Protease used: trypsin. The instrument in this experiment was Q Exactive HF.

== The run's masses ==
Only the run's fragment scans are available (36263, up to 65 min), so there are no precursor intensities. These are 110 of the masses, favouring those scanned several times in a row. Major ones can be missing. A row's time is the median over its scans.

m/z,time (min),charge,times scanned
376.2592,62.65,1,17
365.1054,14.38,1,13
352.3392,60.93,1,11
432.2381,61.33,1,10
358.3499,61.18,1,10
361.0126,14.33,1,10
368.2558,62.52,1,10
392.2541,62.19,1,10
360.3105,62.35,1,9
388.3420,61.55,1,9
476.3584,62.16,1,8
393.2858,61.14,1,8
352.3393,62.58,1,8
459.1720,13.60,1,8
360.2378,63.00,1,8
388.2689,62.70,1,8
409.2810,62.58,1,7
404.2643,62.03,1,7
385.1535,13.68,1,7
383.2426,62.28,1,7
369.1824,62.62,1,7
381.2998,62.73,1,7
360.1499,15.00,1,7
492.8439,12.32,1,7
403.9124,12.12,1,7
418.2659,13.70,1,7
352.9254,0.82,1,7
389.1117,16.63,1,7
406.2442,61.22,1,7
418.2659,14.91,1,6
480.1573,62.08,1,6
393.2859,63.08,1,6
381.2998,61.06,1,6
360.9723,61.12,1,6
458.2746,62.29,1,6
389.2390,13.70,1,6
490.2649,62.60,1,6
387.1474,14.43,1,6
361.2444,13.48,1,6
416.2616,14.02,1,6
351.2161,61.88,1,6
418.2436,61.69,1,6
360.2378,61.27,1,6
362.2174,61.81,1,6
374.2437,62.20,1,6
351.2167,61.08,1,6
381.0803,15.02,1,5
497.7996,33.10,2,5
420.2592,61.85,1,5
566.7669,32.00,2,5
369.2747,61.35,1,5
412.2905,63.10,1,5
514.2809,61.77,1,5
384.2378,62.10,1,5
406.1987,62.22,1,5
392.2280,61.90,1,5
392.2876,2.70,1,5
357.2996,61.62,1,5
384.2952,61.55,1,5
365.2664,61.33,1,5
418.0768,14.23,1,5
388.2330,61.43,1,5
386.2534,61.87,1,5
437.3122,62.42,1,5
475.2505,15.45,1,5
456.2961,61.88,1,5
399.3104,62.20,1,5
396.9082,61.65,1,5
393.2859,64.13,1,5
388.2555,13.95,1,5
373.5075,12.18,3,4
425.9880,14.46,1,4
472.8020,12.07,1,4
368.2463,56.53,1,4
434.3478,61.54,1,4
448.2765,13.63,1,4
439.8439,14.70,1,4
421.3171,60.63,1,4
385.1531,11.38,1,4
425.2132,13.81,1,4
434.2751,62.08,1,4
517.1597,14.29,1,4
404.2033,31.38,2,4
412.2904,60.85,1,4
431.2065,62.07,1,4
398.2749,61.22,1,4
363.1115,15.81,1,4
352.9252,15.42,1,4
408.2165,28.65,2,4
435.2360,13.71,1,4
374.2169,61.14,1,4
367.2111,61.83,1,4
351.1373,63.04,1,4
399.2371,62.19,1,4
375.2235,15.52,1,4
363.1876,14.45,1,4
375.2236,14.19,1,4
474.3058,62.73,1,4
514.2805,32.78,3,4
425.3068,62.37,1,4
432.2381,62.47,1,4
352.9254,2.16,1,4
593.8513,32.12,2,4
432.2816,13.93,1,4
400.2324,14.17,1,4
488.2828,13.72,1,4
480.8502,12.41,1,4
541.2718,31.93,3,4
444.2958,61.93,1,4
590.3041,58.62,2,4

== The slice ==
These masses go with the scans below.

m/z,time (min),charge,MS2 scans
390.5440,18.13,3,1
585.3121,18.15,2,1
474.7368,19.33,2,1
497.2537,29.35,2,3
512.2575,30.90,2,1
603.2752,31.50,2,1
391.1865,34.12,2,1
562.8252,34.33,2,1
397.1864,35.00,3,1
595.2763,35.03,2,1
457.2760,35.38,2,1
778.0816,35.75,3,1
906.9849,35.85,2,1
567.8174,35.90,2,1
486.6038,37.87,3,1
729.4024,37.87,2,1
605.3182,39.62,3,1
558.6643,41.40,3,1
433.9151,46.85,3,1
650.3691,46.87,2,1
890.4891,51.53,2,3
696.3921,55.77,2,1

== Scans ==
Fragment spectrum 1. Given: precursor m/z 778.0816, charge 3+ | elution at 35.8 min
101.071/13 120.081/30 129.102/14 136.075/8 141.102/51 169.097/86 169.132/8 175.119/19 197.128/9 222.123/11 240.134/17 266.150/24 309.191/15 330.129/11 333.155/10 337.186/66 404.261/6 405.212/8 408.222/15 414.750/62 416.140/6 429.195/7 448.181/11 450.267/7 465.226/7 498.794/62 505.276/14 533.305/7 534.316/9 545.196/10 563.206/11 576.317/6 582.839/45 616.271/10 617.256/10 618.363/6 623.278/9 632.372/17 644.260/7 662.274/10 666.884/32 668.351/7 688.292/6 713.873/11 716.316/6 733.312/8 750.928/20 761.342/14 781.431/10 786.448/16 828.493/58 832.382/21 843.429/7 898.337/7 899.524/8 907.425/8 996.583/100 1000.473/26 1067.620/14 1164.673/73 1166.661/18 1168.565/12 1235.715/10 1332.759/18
Fragment assignments: 175.119 y1, 404.261 y3, 533.305 y4, 632.372 y5, 828.493 y7, 414.750 y7^2, 899.524 y8, 450.267 y8^2, 996.583 y9, 498.794 y9^2, 1067.620 y10, 534.316 y10^2, 1164.673 y11, 582.839 y11^2, 1235.715 y12, 618.363 y12^2, 1332.759 y13, 666.884 y13^2, 750.928 y15^2, 786.448 y16^2, 333.155 b3, 448.181 b4, 563.206 b5, 662.274 b6, 761.342 b7, 832.382 b8, 1000.473 b10, 1168.565 b12, 545.196 b5-H2O, 644.260 b6-H2O, 141.102 internal AP-CO, 169.097 internal AP, 169.132 internal PV-CO, 197.128 internal PV, 240.134 internal APA, 266.150 internal PAP, 330.129 internal DDV, 337.186 internal APAP, 416.140 internal GQDD, 429.195 internal DDVV, 505.276 internal PAPAPA, 101.071 Imm-Q, 120.081 Imm-F
Proposed peptides: {"FGQDDVVAPAPAPAPAPVVETKR": "99%"}

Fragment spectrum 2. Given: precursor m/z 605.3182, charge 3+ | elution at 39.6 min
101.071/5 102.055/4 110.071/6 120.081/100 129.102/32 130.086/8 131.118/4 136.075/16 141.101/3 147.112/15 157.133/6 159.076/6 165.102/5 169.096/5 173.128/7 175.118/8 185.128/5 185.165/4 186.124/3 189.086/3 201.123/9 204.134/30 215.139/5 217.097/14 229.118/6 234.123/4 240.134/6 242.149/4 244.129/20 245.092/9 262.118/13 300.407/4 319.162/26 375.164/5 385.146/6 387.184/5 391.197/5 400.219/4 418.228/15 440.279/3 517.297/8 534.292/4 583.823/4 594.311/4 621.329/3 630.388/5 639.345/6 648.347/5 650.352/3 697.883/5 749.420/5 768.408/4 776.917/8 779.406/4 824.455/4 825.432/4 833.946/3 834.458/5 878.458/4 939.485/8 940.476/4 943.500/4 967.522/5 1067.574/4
Fragment assignments: 147.112 y1, 204.134 y2, 319.162 y3, 418.228 y4, 517.297 y5, 630.388 y6, 824.455 y8, 939.485 y9, 1067.574 y10, 534.292 y10^2, 583.823 y11^2, 648.347 y12^2, 697.883 y13^2, 776.917 y15^2, 833.946 y16^2, 262.118 b2, 129.102 y1-H2O, 130.086 y1-NH3, 186.124 y2-H2O, 400.219 y4-H2O, 639.345 y12-H2O^2, 768.408 y15-NH3^2, 245.092 b2-NH3, 234.123 a2, 159.076 internal GT, 173.128 internal TV-CO, 201.123 internal TV, 229.118 internal VE, 244.129 internal KD, 387.184 internal GTVE, 102.055 Imm-E, 110.071 Imm-H, 120.081 Imm-F
Proposed peptides: {"FNGTVEVKDGHLVVN(deam)GK": "99%"}

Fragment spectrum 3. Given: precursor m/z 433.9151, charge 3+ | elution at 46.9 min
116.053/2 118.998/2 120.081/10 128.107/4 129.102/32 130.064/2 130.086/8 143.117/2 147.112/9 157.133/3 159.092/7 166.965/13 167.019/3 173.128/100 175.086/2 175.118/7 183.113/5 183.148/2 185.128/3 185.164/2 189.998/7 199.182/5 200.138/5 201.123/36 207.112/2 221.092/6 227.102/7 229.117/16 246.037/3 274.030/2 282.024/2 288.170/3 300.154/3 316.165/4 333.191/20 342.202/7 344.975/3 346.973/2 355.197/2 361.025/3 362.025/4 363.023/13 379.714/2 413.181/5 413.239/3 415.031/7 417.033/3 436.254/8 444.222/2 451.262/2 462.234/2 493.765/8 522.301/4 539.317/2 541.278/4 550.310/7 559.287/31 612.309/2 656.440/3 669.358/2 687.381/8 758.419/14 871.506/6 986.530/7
Fragment assignments: 147.112 y1, 333.191 y2, 462.234 y3, 559.287 y4, 687.381 y5, 758.419 y6, 379.714 y6^2, 871.506 y7, 436.254 y7^2, 986.530 y8, 493.765 y8^2, 550.310 y9^2, 201.123 b2, 129.102 y1-H2O, 130.086 y1-NH3, 316.165 y2-NH3, 444.222 y3-H2O, 541.278 y4-H2O, 183.113 b2-H2O, 173.128 a2, 157.133 internal LA-CO, 185.128 internal LA, 200.138 internal AK, 227.102 internal PE, 229.117 internal LD, 300.154 internal DLA, 342.202 internal LLD, 355.197 internal KPE, 413.181 internal PEW, 413.239 internal LDLA, 159.092 Imm-W
Proposed peptides: {"SLLDLAKPEWK": "99%"}

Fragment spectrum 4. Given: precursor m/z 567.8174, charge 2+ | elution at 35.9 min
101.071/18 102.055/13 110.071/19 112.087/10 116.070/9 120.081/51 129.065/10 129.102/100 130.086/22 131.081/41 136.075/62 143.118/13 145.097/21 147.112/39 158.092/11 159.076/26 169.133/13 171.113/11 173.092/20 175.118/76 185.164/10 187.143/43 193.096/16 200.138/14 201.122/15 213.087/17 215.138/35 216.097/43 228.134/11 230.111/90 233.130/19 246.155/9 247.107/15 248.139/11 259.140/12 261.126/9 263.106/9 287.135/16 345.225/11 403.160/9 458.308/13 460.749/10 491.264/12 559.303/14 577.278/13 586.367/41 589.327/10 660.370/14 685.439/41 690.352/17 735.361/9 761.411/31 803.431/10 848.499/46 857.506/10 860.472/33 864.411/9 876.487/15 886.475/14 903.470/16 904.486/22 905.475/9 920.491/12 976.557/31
Fragment assignments: 175.118 y1, 246.155 y2, 345.225 y3, 458.308 y4, 586.367 y5, 685.439 y6, 848.499 y7, 976.557 y9, 159.076 b2, 216.097 b3, 287.135 b4, 158.092 y1-NH3, 131.081 a2, 259.140 a4, 559.303 parent-NH3^2, 101.071 Imm-Q, 112.087 Imm-R-NH3, 136.075 Imm-Y
Proposed peptides: {"SAGAYVQIVAR": "99%"}

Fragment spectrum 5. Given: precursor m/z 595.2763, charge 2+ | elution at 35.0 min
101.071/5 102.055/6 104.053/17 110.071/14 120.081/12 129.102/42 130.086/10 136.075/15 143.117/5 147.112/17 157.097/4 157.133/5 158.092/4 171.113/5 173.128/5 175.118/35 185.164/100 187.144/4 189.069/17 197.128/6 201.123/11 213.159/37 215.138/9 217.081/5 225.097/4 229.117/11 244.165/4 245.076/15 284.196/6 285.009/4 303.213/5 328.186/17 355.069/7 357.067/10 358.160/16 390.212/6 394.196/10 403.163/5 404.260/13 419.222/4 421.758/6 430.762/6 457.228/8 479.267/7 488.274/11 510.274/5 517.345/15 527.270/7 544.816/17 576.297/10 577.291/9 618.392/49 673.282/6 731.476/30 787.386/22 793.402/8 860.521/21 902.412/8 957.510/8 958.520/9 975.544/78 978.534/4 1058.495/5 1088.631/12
Fragment assignments: 147.112 y1, 390.212 y3, 527.270 y4, 787.386 y6, 394.196 y6^2, 902.412 y7, 1058.495 y9, 189.069 b2, 403.163 b4, 129.102 y1-H2O, 130.086 y1-NH3, 104.053 Imm-M, 110.071 Imm-H, 136.075 Imm-Y
Proposed peptides: {"MGVDPYHGWK": "99%"}

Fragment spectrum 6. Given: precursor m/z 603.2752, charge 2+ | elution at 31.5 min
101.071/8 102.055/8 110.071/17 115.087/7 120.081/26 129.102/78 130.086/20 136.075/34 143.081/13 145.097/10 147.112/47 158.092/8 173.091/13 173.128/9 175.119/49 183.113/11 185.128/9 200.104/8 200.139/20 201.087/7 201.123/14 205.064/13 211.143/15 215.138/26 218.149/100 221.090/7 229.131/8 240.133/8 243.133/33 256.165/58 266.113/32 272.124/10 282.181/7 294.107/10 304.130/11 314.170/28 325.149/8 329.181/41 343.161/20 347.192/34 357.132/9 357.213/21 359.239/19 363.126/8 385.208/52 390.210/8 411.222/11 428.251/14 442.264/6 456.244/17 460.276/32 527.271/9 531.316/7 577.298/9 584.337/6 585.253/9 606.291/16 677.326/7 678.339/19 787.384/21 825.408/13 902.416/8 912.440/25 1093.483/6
Relative to scan 5, the neutral mass is about 16.00 Da heavier. Shared peaks include scan 5's y1, y3, y4, y6 and y7. Moved by the same mass: that scan's b2 to 205.064.
Fragment assignments: 147.112 y1, 390.210 y3, 527.271 y4, 787.384 y6, 902.416 y7, 205.064 b2, 304.130 b3, 129.102 y1-H2O, 130.086 y1-NH3, 240.133 b3-CH4SO, 110.071 Imm-H, 136.075 Imm-Y
Proposed peptides: {"M(ox)GVDPYHGWK": "99%"}

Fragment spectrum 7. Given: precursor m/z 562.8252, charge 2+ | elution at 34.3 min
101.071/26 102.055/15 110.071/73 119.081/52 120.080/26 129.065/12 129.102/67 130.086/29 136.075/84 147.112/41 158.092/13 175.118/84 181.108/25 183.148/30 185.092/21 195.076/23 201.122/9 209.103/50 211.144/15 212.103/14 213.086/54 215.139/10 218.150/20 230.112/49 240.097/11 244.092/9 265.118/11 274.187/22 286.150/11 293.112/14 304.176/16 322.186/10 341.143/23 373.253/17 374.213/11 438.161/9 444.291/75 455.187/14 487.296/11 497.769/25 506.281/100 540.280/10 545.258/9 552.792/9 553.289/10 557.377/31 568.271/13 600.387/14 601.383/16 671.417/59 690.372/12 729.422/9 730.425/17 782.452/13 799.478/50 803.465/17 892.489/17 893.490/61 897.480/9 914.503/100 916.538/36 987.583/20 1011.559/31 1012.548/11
Fragment assignments: 175.118 y1, 274.187 y2, 373.253 y3, 444.291 y4, 557.377 y5, 671.417 y6, 799.478 y7, 914.503 y8, 1011.559 y9, 506.281 y9^2, 211.144 b2, 568.271 b5, 158.092 y1-NH3, 782.452 y7-NH3, 897.480 y8-NH3, 497.769 y9-NH3^2, 183.148 a2, 540.280 a5, 341.143 internal PDQ, 455.187 internal PDQN, 101.071 Imm-Q
Proposed peptides: {"LPDQNIAVVR": "99%"}

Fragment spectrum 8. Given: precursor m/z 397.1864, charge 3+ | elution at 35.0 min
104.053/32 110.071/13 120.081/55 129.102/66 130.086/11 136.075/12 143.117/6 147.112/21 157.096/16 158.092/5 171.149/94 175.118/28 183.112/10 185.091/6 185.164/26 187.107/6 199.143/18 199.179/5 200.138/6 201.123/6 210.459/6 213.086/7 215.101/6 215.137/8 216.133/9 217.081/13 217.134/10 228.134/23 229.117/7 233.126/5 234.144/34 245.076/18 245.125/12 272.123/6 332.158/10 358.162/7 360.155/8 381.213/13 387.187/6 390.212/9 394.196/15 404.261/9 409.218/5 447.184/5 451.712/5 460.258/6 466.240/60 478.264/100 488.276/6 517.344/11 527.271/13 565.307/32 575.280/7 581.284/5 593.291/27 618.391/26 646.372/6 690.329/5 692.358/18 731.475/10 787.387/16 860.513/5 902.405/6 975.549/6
Same neutral mass as scan 5, in a different charge state and at about the same time. Recurring here: that scan's y1, y3, y4, y6, y6^2 and y7.
Fragment assignments: 147.112 y1, 390.212 y3, 527.271 y4, 690.329 y5, 787.387 y6, 394.196 y6^2, 902.405 y7, 451.712 y7^2, 129.102 y1-H2O, 130.086 y1-NH3, 104.053 Imm-M, 110.071 Imm-H, 136.075 Imm-Y
Proposed peptides: {"MGVDPYHGWK": "90%"}

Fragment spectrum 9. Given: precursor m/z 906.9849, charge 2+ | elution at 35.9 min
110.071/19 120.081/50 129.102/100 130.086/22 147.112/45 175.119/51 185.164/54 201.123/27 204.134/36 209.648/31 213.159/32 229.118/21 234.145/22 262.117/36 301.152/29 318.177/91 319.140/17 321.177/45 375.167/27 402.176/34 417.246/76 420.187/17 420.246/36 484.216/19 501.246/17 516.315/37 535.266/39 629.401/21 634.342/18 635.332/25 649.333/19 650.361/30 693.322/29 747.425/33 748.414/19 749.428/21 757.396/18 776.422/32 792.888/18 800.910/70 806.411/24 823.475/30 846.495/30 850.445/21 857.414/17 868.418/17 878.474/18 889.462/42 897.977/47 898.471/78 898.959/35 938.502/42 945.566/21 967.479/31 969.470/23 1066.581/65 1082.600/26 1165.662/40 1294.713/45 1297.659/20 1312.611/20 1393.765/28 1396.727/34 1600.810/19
Relative to scan 2, this peptide measures about 0.98 Da lighter. Recurring here: scan 2's b2, y1 and y2. Moved by the same mass: that scan's y3 to 318.177, y4 to 417.246, y5 to 516.315, y6 to 629.401, y8 to 823.475.
Fragment assignments: 147.112 y1, 204.134 y2, 318.177 y3, 417.246 y4, 516.315 y5, 629.401 y6, 823.475 y8, 938.502 y9, 1066.581 y10, 1165.662 y11, 1294.713 y12, 1393.765 y13, 776.422 y15^2, 262.117 b2, 319.140 b3, 420.187 b4, 1297.659 b12, 649.333 b12^2, 1396.727 b13, 129.102 y1-H2O, 130.086 y1-NH3, 301.152 y3-NH3, 749.428 y7-NH3, 402.176 b4-H2O, 501.246 b5-H2O, 897.977 parent-H2O^2, 898.471 parent-NH3^2, 185.164 internal LV-CO, 201.123 internal TV, 213.159 internal LV, 229.118 internal VE, 110.071 Imm-H, 120.081 Imm-F
Proposed peptides: {"FNGTVEVKDGHLVVNGK": "99%"}

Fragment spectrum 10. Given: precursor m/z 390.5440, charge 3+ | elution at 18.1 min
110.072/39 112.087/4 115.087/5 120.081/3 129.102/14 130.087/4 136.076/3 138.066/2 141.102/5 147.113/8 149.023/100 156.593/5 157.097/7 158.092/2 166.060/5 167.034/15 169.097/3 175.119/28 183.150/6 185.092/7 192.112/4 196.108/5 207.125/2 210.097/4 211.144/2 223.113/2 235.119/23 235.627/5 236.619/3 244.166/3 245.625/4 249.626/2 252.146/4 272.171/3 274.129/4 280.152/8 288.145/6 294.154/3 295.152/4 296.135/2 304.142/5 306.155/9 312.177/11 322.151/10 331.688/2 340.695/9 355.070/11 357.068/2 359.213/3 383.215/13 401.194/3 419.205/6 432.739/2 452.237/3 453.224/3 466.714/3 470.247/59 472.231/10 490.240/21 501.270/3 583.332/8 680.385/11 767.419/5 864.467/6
Fragment assignments: 175.119 y1, 312.177 y2, 156.593 y2^2, 383.215 y3, 192.112 y3^2, 470.247 y4, 235.627 y4^2, 583.332 y5, 680.385 y6, 340.695 y6^2, 767.419 y7, 864.467 y8, 432.739 y8^2, 501.270 y9^2, 169.097 b2, 306.155 b3, 490.240 b5, 245.625 b5^2, 294.154 b6^2, 158.092 y1-NH3, 295.152 y2-NH3, 452.237 y4-H2O, 453.224 y4-NH3, 331.688 y6-H2O^2, 288.145 b3-H2O, 472.231 b5-H2O, 236.619 b5-H2O^2, 141.102 a2, 157.097 internal PS-CO, 183.150 internal PL-CO, 185.092 internal PS, 207.125 internal PH-CO, 211.144 internal PL, 235.119 internal PH, 296.135 internal SAH, 304.142 internal HPS-H2O, 322.151 internal HPS, 419.205 internal PHPS, 110.072 Imm-H, 112.087 Imm-R-NH3
Proposed peptides: {"APHPSPLSAHR": "99%"}

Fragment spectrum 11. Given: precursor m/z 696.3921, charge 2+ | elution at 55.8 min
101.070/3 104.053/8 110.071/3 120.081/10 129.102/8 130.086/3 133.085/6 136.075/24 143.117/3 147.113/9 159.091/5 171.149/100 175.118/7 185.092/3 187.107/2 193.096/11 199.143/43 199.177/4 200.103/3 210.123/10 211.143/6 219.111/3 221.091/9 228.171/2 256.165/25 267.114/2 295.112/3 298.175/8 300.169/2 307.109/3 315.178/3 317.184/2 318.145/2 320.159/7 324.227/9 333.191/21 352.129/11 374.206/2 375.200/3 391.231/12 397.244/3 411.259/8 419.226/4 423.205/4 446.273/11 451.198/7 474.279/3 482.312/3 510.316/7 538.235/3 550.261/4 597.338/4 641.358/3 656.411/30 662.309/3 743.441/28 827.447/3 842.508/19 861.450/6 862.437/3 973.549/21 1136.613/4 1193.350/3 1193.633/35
Fragment assignments: 147.113 y1, 333.191 y2, 446.273 y3, 656.411 y5, 743.441 y6, 842.508 y7, 973.549 y8, 1136.613 y9, 1193.633 y10, 199.143 b2, 256.165 b3, 419.226 b4, 129.102 y1-H2O, 130.086 y1-NH3, 315.178 y2-H2O, 171.149 a2, 228.171 a3, 391.231 a4, 185.092 internal SP, 187.107 internal VS, 193.096 internal GY-CO, 211.143 internal PL, 221.091 internal GY, 267.114 internal YM-CO, 295.112 internal YM, 298.175 internal SPL, 300.169 internal LW, 318.145 internal MVS, 320.159 internal VGY, 324.227 internal PLL, 352.129 internal GYM, 397.244 internal VSPL, 411.259 internal SPLL, 451.198 internal VGYM, 104.053 Imm-M, 136.075 Imm-Y, 159.091 Imm-W
Proposed peptides: {"VVGYMVSPLLWK": "99%"}

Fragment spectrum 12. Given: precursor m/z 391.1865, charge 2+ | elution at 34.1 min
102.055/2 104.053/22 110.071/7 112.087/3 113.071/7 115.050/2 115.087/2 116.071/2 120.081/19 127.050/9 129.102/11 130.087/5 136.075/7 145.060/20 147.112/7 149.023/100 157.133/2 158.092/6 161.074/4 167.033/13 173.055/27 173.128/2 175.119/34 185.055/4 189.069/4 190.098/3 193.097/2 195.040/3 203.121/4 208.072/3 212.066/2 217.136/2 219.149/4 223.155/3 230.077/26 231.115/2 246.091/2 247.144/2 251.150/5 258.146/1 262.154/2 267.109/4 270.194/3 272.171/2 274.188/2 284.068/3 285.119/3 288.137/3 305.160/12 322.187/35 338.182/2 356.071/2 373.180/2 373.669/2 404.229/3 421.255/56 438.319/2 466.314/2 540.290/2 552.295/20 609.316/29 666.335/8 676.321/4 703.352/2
Fragment assignments: 175.119 y1, 322.187 y2, 421.255 y3, 552.295 y4, 609.316 y5, 305.160 y5^2, 666.335 y6, 173.055 b2, 230.077 b3, 158.092 y1-NH3, 404.229 y3-NH3, 212.066 b3-H2O, 145.060 a2, 115.050 internal GG, 161.074 internal GM-CO, 189.069 internal GM, 203.121 internal MV-CO, 219.149 internal VF-CO, 231.115 internal MV, 246.091 internal GGM, 247.144 internal VF, 288.137 internal GMV, 104.053 Imm-M, 112.087 Imm-R-NH3, 120.081 Imm-F
Proposed peptides: {"DGGMVFR": "99%"}

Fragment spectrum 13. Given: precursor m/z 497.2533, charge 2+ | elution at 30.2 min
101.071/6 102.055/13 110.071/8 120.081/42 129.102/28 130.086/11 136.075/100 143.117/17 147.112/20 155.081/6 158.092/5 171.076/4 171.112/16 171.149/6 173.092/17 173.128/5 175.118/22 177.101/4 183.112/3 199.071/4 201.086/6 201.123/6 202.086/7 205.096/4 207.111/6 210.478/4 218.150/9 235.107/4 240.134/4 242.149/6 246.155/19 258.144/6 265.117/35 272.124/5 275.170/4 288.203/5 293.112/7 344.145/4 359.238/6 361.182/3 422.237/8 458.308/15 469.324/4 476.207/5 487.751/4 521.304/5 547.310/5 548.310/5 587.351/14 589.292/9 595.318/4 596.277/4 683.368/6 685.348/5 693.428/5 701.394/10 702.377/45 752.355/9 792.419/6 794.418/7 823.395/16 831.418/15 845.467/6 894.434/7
Fragment assignments: 175.118 y1, 246.155 y2, 361.182 y3, 476.207 y4, 589.292 y5, 752.355 y6, 823.395 y7, 894.434 y8, 171.112 b2, 242.149 b3, 158.092 y1-NH3, 143.117 a2, 344.145 internal LDD, 136.075 Imm-Y
Proposed peptides: {"VAAYLDDAR": "99%"}

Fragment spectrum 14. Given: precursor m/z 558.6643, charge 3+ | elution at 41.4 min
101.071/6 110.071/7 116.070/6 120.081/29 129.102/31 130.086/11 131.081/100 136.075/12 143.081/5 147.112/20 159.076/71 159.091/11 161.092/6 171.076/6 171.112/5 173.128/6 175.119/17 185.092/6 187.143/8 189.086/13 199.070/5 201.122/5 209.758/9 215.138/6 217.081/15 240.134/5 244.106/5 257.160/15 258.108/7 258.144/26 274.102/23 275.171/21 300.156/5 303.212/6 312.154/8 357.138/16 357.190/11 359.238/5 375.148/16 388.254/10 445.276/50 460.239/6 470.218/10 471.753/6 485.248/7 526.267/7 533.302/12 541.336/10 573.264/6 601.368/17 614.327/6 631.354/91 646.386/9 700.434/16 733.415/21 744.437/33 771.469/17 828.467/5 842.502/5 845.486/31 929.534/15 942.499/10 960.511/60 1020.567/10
Fragment assignments: 175.119 y1, 303.212 y2, 533.302 y4, 646.386 y5, 733.415 y6, 1020.567 y9, 541.336 b5, 828.467 b8
Proposed peptides: {"KIDAIISSLSITEKR": "90%"}

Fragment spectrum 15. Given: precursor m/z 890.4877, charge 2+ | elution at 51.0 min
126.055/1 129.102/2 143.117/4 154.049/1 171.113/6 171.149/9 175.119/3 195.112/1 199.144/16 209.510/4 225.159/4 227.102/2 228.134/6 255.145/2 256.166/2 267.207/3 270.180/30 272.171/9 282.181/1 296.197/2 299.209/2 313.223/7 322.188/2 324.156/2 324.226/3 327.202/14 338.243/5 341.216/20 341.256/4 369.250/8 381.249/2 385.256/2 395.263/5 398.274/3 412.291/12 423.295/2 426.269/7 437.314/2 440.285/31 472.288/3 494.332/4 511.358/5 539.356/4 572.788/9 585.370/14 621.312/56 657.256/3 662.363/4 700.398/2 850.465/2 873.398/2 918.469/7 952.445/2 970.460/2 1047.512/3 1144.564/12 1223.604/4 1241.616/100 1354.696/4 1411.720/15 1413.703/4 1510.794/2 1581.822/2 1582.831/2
Fragment assignments: 175.119 y1, 272.171 y2, 385.256 y3, 472.288 y4, 585.370 y5, 700.398 y6, 918.469 y8, 1047.512 y9, 1144.564 y10, 572.788 y10^2, 1241.616 y11, 621.312 y11^2, 1354.696 y12, 1411.720 y13, 1510.794 y14, 1581.822 y15, 199.144 b2, 270.180 b3, 369.250 b4, 426.269 b5, 539.356 b6, 255.145 y2-NH3, 1223.604 y11-H2O, 171.149 a2, 341.256 a4, 398.274 a5, 511.358 a6, 143.117 internal VA-CO, 171.113 internal VA, 195.112 internal PP, 227.102 internal PE, 228.134 internal AVG, 324.156 internal PPE, 327.202 internal VAVG, 341.216 internal AVGL, 657.256 internal PPESMD, 1582.831 y15 iso1
Proposed peptides: {"VVAVGLPPESMDLSIPR": "99%"}

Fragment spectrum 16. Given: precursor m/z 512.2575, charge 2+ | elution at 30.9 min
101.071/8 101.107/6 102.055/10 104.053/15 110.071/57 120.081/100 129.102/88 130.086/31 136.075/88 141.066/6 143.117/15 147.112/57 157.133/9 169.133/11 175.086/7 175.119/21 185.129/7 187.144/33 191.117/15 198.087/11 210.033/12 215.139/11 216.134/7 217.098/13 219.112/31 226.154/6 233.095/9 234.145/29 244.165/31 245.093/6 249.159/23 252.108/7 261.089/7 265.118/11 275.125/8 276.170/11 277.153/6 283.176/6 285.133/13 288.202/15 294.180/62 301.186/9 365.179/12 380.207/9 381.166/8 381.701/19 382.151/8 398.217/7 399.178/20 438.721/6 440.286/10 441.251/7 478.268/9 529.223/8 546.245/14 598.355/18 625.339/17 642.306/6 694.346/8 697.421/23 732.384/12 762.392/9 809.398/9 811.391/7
Fragment assignments: 147.112 y1, 234.145 y2, 365.179 y3, 478.268 y4, 625.339 y5, 762.392 y6, 381.701 y6^2, 438.721 y7^2, 399.178 b3, 546.245 b4, 129.102 y1-H2O, 130.086 y1-NH3, 216.134 y2-H2O, 245.093 b2-NH3, 381.166 b3-H2O, 382.151 b3-NH3, 529.223 b4-NH3, 642.306 b5-NH3, 398.217 internal HFI, 101.107 Imm-K, 104.053 Imm-M, 110.071 Imm-H, 120.081 Imm-F
Proposed peptides: {"FNHFIMSK": "99%"}

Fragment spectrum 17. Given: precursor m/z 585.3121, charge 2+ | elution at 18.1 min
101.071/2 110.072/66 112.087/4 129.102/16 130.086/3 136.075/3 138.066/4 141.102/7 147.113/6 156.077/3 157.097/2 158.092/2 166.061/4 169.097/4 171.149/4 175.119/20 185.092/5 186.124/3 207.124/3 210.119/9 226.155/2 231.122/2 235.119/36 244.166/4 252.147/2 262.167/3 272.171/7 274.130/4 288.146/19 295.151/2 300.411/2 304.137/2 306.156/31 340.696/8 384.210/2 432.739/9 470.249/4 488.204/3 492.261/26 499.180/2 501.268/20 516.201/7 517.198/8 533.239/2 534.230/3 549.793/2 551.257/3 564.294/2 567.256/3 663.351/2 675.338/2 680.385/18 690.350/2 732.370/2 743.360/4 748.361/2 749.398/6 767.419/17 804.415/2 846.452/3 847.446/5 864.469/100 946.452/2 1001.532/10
Same neutral mass as scan 10, in a different charge state and at about the same time. Shared peaks include scan 10's y1, y4, y6, y6^2, y7, y8, y8^2 and y9^2.
Fragment assignments: 175.119 y1, 470.249 y4, 680.385 y6, 340.696 y6^2, 767.419 y7, 384.210 y7^2, 864.469 y8, 432.739 y8^2, 1001.532 y9, 501.268 y9^2, 549.793 y10^2, 169.097 b2, 306.156 b3, 158.092 y1-NH3, 295.151 y2-NH3, 663.351 y6-NH3, 749.398 y7-H2O, 846.452 y8-H2O, 847.446 y8-NH3, 492.261 y9-H2O^2, 288.146 b3-H2O, 141.102 a2, 157.097 internal PS-CO, 185.092 internal PS, 207.124 internal PH-CO, 235.119 internal PH, 110.072 Imm-H, 112.087 Imm-R-NH3
Proposed peptides: {"APHPSPLSAHR": "99%"}

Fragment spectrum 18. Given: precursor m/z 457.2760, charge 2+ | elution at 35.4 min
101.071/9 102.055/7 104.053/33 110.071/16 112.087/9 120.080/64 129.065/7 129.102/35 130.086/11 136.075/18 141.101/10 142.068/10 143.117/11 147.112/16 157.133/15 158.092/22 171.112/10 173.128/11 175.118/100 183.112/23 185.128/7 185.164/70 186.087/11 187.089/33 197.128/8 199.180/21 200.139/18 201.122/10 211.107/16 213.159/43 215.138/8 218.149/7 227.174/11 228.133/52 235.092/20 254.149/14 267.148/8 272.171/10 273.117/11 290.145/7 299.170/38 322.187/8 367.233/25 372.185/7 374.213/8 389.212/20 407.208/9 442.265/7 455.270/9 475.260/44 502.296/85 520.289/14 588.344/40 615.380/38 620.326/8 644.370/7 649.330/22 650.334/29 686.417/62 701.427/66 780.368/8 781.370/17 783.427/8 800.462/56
Fragment assignments: 175.118 y1, 290.145 y2, 389.212 y3, 502.296 y4, 615.380 y5, 686.417 y6, 800.462 y7, 228.133 b2, 299.170 b3, 158.092 y1-NH3, 273.117 y2-NH3, 372.185 y3-NH3, 783.427 y7-NH3, 211.107 b2-NH3, 200.139 a2, 112.087 Imm-R-NH3
Proposed peptides: {"INAILVDR": "99%"}
Likely co-fragmented peptide: MMEIMTR (2+, m/z 456.21): 407.208 y3, 520.289 y4, 649.330 y5, 780.368 y6

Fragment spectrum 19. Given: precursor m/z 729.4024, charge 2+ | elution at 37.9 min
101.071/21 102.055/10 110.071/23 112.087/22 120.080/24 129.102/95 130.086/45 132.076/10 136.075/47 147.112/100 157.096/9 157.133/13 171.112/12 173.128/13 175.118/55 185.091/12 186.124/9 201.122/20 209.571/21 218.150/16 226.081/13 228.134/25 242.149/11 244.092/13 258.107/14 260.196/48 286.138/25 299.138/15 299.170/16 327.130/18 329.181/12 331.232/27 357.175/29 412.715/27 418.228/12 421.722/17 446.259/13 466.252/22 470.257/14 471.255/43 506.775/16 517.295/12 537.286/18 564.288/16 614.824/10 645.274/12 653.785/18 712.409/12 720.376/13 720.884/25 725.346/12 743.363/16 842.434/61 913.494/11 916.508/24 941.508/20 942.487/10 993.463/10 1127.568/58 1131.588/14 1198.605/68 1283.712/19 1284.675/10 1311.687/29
Fragment assignments: 147.112 y1, 260.196 y2, 331.232 y3, 446.259 y4, 517.295 y5, 743.363 b7, 842.434 b8, 421.722 b8^2, 941.508 b9, 471.255 b9^2, 506.775 b10^2, 1127.568 b11, 564.288 b11^2, 1198.605 b12, 1311.687 b13, 129.102 y1-H2O, 130.086 y1-NH3, 1284.675 y13-NH3, 412.715 b8-H2O^2, 720.884 parent-NH3^2, 171.112 internal VA, 258.107 internal ADA, 286.138 internal VAD, 357.175 internal VADA, 102.055 Imm-E, 112.087 Imm-R-NH3
Proposed peptides: {"RGEIEASVVADAIK": "98%"}

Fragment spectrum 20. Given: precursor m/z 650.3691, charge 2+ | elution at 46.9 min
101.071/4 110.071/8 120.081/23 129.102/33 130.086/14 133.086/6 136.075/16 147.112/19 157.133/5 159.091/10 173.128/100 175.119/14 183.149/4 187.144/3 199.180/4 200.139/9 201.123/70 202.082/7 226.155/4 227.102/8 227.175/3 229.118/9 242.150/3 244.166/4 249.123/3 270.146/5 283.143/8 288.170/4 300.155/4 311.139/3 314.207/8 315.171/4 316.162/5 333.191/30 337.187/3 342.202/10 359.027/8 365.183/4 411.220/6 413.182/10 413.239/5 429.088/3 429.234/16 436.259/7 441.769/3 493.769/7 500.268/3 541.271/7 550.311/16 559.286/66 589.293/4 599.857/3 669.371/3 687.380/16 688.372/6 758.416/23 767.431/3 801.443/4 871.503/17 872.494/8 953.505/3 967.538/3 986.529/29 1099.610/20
Same neutral mass as scan 3, at another charge and at about the same time. Recurring here: that scan's y4, y5, y6, y7, y7^2, y8, y8^2 and y9^2.
Fragment assignments: 147.112 y1, 333.191 y2, 559.286 y4, 687.380 y5, 758.416 y6, 871.503 y7, 436.259 y7^2, 986.529 y8, 493.769 y8^2, 1099.610 y9, 550.311 y9^2, 201.123 b2, 314.207 b3, 429.234 b4, 967.538 b9, 129.102 y1-H2O, 130.086 y1-NH3, 316.162 y2-NH3, 541.271 y4-H2O, 669.371 y5-H2O, 411.220 b4-H2O, 173.128 a2, 199.180 internal LL-CO, 200.139 internal AK, 226.155 internal KP, 227.102 internal PE, 227.175 internal LL, 229.118 internal LD, 300.155 internal DLA, 342.202 internal LLD, 413.182 internal PEW, 413.239 internal LDLA, 159.091 Imm-W
Proposed peptides: {"SLLDLAKPEWK": "99%"}

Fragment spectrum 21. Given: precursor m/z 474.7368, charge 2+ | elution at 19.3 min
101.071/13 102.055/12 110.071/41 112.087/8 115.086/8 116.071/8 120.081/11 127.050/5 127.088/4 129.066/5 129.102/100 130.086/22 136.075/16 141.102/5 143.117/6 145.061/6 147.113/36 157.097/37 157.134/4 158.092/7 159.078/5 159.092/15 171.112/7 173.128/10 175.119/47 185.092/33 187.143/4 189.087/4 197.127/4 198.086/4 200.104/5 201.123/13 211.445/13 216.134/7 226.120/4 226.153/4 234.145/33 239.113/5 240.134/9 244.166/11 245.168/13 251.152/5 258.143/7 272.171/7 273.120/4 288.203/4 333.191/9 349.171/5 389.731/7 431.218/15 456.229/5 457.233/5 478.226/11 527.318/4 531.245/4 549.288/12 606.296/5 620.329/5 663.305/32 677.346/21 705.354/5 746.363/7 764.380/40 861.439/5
Fragment assignments: 147.113 y1, 234.145 y2, 349.171 y3, 549.288 y5, 620.329 y6, 677.346 y7, 764.380 y8, 861.439 y9, 431.218 y9^2, 185.092 b2, 129.102 y1-H2O, 130.086 y1-NH3, 216.134 y2-H2O, 746.363 y8-H2O, 157.097 a2
Proposed peptides: {"SPSGASLDSK": "99%"}

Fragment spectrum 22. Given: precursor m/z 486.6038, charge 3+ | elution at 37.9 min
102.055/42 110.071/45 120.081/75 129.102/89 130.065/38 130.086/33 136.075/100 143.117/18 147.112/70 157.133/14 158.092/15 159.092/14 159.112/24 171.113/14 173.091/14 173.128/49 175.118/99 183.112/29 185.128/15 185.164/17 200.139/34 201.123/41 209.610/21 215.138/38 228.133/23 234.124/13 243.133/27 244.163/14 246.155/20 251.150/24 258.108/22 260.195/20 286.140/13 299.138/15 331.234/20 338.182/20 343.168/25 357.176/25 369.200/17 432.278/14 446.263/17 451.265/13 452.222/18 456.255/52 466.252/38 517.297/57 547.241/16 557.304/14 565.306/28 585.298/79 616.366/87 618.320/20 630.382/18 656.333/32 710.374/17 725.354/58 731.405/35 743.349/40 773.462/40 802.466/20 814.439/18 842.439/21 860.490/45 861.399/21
The same neutral mass as scan 19, at another charge and at about the same time. Recurring here: that scan's b8, y1, y2, y3, y4 and y5.
Fragment assignments: 147.112 y1, 260.195 y2, 331.234 y3, 446.263 y4, 517.297 y5, 616.366 y6, 802.466 y8, 343.168 b3, 456.255 b4, 585.298 b5, 656.333 b6, 842.439 b8, 129.102 y1-H2O, 130.086 y1-NH3, 725.354 b7-H2O, 557.304 a5, 814.439 a8, 258.108 internal ADA, 286.140 internal VAD, 357.176 internal VADA, 102.055 Imm-E
Proposed peptides: {"RGEIEASVVADAIK": "99%"}

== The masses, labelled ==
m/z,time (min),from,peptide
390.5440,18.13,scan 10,APHPSPLSAHR
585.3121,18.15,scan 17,APHPSPLSAHR
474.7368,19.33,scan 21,SPSGASLDSK
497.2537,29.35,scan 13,VAAYLDDAR
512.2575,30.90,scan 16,FNHFIMSK
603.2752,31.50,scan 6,M(ox)GVDPYHGWK
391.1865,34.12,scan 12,DGGMVFR
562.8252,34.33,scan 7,LPDQNIAVVR
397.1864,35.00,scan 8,MGVDPYHGWK
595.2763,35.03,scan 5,MGVDPYHGWK
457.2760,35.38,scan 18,INAILVDR
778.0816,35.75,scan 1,FGQDDVVAPAPAPAPAPVVETKR
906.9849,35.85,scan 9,FNGTVEVKDGHLVVNGK
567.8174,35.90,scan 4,SAGAYVQIVAR
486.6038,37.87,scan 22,RGEIEASVVADAIK
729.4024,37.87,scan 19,RGEIEASVVADAIK
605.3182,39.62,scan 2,FNGTVEVKDGHLVVN(deam)GK
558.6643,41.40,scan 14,KIDAIISSLSITEKR
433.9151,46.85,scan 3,SLLDLAKPEWK
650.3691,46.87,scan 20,SLLDLAKPEWK
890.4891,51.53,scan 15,VVAVGLPPESMDLSIPR
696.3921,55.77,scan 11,VVGYMVSPLLWK